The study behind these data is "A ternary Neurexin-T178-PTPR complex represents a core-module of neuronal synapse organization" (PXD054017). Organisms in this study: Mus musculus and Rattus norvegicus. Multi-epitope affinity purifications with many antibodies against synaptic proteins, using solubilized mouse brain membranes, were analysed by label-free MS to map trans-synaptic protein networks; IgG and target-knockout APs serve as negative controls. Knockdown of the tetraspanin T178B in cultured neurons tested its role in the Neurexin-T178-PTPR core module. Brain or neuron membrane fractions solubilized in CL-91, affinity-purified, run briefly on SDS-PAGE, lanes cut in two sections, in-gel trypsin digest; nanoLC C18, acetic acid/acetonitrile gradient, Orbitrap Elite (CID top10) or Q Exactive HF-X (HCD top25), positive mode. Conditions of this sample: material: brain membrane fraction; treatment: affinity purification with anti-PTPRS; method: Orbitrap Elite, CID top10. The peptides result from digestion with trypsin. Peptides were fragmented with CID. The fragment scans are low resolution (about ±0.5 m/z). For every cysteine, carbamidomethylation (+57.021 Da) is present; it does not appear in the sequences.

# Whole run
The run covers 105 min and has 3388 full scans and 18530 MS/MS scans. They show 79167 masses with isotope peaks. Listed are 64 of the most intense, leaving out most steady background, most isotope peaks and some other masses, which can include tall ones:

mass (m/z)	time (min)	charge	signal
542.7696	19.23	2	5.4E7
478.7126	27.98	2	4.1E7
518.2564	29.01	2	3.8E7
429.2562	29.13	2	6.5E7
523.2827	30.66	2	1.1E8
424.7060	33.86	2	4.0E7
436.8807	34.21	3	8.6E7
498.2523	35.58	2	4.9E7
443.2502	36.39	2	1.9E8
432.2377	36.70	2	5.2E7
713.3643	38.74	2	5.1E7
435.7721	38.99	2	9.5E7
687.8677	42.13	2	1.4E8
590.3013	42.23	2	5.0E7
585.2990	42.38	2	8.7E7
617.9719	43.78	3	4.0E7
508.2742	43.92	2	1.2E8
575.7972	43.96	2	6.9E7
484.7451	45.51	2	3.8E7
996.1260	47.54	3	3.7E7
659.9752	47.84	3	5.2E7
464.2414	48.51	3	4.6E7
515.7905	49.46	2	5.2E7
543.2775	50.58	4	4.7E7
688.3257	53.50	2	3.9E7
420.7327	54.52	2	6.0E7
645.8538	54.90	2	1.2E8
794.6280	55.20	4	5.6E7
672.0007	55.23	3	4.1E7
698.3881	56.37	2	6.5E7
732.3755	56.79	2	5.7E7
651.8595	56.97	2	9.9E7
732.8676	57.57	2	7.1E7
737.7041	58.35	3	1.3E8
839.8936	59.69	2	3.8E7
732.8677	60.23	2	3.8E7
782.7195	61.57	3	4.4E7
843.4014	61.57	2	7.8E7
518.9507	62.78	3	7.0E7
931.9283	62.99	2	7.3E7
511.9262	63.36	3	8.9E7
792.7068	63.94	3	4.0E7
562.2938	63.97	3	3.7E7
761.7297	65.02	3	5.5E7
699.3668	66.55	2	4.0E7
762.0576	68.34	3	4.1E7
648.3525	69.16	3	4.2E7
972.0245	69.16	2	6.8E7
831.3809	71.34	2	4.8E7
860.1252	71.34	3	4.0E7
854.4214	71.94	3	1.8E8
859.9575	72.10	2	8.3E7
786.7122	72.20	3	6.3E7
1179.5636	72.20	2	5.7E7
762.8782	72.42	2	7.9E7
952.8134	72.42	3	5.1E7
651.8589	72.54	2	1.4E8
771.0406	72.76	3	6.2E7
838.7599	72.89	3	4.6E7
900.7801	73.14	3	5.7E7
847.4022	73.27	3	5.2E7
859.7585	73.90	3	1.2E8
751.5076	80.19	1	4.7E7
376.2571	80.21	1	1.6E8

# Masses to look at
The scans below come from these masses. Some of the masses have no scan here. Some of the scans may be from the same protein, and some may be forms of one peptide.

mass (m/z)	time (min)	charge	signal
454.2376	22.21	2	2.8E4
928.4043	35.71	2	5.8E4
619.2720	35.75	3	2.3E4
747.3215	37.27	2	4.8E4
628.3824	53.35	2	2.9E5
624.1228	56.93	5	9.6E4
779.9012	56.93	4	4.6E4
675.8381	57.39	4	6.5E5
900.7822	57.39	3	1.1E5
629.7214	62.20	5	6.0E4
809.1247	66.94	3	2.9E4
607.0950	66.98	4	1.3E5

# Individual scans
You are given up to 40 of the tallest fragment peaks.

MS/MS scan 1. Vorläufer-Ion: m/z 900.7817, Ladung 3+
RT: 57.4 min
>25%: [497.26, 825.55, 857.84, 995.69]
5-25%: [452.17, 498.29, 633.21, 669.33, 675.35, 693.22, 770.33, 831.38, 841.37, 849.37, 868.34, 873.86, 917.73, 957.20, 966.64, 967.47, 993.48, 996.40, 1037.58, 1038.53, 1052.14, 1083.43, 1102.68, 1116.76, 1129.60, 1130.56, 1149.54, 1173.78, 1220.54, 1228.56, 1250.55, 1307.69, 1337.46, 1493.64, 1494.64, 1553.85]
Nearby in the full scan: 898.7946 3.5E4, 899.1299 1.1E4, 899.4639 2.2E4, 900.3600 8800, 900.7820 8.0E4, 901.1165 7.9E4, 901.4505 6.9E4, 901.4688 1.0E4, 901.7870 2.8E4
Proposed peptide: EPKDQIGVSGGVASFVCQATGDPKPR (90%)
Annotated peaks: {"497.26": "y4", "669.33": "y6", "770.33": "y7", "841.37": "y8", "1129.60": "y10", "1228.56": "y11", "873.86": "y17++", "917.73": "y18++", "967.47": "y19++", "995.69": "y20++", "1052.14": "y21++", "1173.78": "y23++", "825.55": "y24+++", "1102.68": "b22++", "452.17": "b4-H2O", "693.22": "b6-H2O", "849.37": "b8-H2O", "993.48": "b10-H2O", "1149.54": "b12-H2O", "1220.54": "b13-H2O", "1307.69": "b14-H2O", "1553.85": "b16-H2O", "957.20": "b19-H2O++", "498.29": "y4 M+1", "1130.56": "y10 M+1"}

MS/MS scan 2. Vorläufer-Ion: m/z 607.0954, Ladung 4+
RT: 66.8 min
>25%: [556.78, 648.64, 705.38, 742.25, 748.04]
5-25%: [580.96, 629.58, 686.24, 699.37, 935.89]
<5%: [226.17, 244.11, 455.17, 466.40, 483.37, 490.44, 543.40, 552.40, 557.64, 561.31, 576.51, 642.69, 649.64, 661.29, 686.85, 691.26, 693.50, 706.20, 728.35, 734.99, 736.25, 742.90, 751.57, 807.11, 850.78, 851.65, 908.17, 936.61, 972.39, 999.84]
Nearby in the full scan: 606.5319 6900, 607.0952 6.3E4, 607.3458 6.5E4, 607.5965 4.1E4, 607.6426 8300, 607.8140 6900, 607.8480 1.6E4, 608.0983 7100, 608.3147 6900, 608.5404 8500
Proposed peptide: SPQGLGAFTAVVRQRTLQAISPK (99%)
Annotated peaks: {"556.78": "y15+++", "629.58": "y17+++", "648.64": "y18+++", "686.24": "y19+++", "705.38": "y20+++", "748.04": "y21+++", "483.37": "b5", "742.25": "y21-NH3+++ or y21-H2O+++"}

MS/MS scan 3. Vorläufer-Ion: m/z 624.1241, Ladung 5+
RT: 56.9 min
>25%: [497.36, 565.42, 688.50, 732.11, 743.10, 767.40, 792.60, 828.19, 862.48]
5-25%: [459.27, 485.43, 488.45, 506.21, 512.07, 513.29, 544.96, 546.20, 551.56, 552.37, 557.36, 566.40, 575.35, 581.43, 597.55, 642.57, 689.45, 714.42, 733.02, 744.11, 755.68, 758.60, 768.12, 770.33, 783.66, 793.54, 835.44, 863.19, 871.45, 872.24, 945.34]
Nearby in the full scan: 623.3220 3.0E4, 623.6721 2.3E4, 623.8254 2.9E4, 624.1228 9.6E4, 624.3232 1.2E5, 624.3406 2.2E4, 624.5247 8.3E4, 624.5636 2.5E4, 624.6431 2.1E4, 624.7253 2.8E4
Proposed peptide: FIREPKDQIGVSGGVASFVCQATGDPKPR (99%)
Annotated peaks: {"497.36": "y4", "770.33": "y7", "485.43": "y9++", "565.42": "y10++", "688.50": "y12++", "732.11": "y13++", "767.40": "y14++", "544.96": "y15+++", "546.20": "b4", "642.57": "b11++", "714.42": "b13++", "743.10": "b14++", "792.60": "b15++", "828.19": "b16++", "871.45": "b17++", "945.34": "b18++", "862.48": "b17-H2O++"}

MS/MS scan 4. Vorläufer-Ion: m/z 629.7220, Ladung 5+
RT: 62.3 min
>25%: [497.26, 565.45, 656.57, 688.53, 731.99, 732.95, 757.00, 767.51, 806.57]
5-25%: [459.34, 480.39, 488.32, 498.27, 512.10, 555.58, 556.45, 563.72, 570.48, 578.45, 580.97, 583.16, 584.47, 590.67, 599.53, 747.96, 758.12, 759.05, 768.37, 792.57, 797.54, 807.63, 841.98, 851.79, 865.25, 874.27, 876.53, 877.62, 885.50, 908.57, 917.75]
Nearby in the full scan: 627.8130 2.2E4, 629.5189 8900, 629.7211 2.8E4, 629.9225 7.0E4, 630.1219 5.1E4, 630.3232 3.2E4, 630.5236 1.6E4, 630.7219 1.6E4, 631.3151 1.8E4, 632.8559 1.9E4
Proposed peptide: [Formyl]-FIREPKDQIGVSGGVASFVCQATGDPKPR (35%)
Annotated peaks: {"497.26": "y4", "565.45": "y10++", "688.53": "y12++", "731.99": "y13++", "767.51": "y14++", "874.27": "y17++", "917.75": "y18++", "578.45": "b9++", "656.57": "b11++", "757.00": "b14++", "806.57": "b15++", "841.98": "b16++", "885.50": "b17++", "498.27": "y4 M+1"}

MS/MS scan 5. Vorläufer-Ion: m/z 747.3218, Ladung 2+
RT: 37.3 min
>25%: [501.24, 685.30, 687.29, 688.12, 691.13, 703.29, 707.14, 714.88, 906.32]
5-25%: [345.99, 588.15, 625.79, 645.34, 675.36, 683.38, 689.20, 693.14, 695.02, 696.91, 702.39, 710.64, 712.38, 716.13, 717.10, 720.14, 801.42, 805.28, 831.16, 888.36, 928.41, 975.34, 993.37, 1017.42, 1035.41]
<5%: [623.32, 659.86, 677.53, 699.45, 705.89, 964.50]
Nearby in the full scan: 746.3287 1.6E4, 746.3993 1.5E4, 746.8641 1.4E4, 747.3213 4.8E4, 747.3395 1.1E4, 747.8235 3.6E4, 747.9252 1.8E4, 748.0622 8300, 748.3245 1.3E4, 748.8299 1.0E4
Proposed peptide: DDDLETCGSPGSLK (99%)
Annotated peaks: {"501.24": "y5", "645.34": "y7", "805.28": "y8", "906.32": "y9", "1035.41": "y10", "345.99": "b3", "588.15": "b5", "689.20": "b6", "993.37": "b9", "1017.42": "y10-H2O", "623.32": "y12-H2O++", "831.16": "b7-H2O", "975.34": "b9-H2O"}

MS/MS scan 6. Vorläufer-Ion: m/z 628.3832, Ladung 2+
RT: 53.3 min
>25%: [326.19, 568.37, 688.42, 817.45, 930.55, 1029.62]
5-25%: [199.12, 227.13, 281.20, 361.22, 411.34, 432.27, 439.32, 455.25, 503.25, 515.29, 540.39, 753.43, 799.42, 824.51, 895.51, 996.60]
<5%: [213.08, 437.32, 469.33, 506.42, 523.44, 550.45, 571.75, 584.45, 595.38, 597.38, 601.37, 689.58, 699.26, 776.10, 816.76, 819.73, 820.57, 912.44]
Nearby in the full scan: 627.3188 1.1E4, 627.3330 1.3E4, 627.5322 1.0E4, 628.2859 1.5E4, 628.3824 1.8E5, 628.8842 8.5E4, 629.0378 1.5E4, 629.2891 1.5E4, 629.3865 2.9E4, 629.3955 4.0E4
Proposed peptide: LLVLEGQAATLK (99%)
Annotated peaks: {"361.22": "y3", "432.27": "y4", "503.25": "y5", "688.42": "y7", "817.45": "y8", "930.55": "y9", "1029.62": "y10", "515.29": "y10++", "571.75": "y11++", "227.13": "b2", "326.19": "b3", "439.32": "b4", "568.37": "b5", "753.43": "b7", "824.51": "b8", "895.51": "b9", "996.60": "b10", "799.42": "y8-H2O", "912.44": "y9-H2O", "550.45": "b5-H2O", "199.12": "a2", "411.34": "a4", "540.39": "a5", "597.38": "a6", "689.58": "y7 M+1"}

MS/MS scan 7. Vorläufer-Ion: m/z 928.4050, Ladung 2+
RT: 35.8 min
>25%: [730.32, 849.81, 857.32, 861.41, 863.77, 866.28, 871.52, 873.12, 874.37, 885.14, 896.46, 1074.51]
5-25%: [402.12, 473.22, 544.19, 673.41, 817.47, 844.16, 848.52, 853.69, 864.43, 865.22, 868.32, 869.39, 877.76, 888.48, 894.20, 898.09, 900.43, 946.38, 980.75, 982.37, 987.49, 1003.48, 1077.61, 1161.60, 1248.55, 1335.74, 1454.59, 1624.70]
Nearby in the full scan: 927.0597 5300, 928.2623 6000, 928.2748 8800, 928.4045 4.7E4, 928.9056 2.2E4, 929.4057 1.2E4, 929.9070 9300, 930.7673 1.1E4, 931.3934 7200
Proposed peptide: ACDSSSSSSLGSGEAAGLGR (99%)
Annotated peaks: {"402.12": "y4", "473.22": "y5", "544.19": "y6", "673.41": "y7", "730.32": "y8", "817.47": "y9", "874.37": "y10", "987.49": "y11", "1074.51": "y12", "1161.60": "y13", "1248.55": "y14", "1335.74": "y15", "982.37": "b10", "1454.59": "b16", "857.32": "y10-NH3"}

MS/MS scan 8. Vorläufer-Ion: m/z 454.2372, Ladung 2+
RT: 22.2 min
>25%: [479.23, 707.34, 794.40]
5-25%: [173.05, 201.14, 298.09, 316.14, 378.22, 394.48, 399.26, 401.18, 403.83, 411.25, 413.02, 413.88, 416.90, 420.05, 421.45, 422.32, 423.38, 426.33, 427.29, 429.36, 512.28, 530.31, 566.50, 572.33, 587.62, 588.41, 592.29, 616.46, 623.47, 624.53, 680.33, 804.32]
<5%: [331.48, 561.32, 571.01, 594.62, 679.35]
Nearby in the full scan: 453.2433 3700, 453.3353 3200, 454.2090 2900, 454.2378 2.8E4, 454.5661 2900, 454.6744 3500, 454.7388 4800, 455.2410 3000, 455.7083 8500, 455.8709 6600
Proposed peptide: LSDITGSSK (99%)
Annotated peaks: {"378.22": "y4", "479.23": "y5", "592.29": "y6", "707.34": "y7", "794.40": "y8", "201.14": "b2", "316.14": "b3", "429.36": "b4", "530.31": "b5", "298.09": "b3-H2O", "411.25": "b4-H2O", "512.28": "b5-H2O", "173.05": "a2"}

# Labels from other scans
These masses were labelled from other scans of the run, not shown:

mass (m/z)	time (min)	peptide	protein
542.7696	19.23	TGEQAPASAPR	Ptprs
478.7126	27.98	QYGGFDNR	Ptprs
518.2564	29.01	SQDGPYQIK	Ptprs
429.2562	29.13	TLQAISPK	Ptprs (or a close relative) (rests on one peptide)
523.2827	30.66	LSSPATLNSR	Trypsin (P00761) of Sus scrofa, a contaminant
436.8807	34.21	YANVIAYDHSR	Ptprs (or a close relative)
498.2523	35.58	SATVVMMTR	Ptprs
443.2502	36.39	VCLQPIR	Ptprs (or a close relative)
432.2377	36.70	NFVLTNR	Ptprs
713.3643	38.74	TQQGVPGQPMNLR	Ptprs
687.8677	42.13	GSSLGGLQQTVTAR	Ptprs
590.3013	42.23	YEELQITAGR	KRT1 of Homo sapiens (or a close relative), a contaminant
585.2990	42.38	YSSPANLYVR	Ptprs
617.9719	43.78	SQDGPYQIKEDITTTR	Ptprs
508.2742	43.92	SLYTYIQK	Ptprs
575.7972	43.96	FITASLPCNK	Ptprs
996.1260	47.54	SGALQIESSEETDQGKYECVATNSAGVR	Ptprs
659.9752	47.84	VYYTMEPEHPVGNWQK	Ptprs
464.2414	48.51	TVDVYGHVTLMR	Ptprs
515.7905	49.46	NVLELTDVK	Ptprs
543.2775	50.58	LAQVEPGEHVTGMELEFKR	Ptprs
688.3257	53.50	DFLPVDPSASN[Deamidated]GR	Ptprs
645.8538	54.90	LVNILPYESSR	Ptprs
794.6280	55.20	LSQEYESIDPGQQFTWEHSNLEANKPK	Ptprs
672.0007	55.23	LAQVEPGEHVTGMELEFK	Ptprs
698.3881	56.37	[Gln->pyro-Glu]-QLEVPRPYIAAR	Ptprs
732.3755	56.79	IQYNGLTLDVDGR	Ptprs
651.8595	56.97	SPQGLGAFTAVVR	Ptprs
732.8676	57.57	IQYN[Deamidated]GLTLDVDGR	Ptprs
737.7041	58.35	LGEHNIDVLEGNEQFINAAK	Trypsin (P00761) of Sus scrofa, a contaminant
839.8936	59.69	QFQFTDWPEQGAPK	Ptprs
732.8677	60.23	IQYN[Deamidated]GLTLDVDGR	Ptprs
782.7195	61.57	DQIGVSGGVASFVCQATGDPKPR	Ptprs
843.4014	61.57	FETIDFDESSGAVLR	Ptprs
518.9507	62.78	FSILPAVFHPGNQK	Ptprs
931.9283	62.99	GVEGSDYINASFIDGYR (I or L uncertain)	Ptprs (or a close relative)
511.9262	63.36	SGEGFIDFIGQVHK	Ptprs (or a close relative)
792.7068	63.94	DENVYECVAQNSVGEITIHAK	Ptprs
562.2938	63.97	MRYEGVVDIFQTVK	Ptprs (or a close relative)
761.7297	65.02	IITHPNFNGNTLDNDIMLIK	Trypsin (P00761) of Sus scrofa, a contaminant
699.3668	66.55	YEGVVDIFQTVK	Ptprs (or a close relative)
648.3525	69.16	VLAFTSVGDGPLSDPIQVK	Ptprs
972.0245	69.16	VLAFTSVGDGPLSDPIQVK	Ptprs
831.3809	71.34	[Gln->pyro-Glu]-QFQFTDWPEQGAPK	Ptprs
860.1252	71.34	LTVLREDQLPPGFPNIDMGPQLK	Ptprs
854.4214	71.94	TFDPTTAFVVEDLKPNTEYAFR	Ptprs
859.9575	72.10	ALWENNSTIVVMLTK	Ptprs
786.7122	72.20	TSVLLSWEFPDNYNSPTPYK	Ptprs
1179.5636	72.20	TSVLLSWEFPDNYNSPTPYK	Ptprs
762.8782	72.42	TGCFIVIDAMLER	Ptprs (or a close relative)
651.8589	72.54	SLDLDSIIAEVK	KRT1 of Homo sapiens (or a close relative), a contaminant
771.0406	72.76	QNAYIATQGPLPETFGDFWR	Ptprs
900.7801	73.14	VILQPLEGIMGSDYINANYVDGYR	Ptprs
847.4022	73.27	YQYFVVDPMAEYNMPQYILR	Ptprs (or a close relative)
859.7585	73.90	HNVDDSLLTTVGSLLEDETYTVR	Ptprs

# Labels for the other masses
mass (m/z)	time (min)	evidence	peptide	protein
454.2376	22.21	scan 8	LSDITGSSK	Lrfn2
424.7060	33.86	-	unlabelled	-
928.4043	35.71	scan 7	ACDSSSSSSLGSGEAAGLGR	Lrfn2
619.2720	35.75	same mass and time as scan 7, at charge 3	ACDSSSSSSLGSGEAAGLGR	Lrfn2
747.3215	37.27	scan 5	DDDLETCGSPGSLK	Lrfn2
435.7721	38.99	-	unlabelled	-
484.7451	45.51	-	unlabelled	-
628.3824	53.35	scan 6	LLVLEGQAATLK	Lrfn2
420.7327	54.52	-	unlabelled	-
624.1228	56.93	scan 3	FIREPKDQIGVSGGVASFVCQATGDPKPR	Ptprs
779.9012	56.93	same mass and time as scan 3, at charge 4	FIREPKDQIGVSGGVASFVCQATGDPKPR	Ptprs
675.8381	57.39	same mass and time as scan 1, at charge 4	EPKDQIGVSGGVASFVCQATGDPKPR	Ptprs
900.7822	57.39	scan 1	EPKDQIGVSGGVASFVCQATGDPKPR	Ptprs
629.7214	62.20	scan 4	[Formyl]-FIREPKDQIGVSGGVASFVCQATGDPKPR (only a guess)	Ptprs, if the peptide is right
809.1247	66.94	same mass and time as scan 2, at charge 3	SPQGLGAFTAVVRQRTLQAISPK	a variant or close relative of Ptprs
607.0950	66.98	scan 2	SPQGLGAFTAVVRQRTLQAISPK	a variant or close relative of Ptprs
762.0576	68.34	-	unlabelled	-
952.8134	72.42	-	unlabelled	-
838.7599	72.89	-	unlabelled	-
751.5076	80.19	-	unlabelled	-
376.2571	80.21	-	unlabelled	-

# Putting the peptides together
- Scans 1, 2 and 3: 3 peptides of Receptor-type tyrosine-protein phosphatase S (Ptprs, B0V2N1, Mus musculus) or of its close relatives. Scan 4 may belong here too.
- Scans 5, 6, 7 and 8: 4 peptides of Leucine-rich repeat and fibronectin type-III domain-containing protein 2 (Lrfn2, Q80TG9, Mus musculus). These scans cover residues 259-272, 298-309, 396-404 and 619-638 of its 788 residues.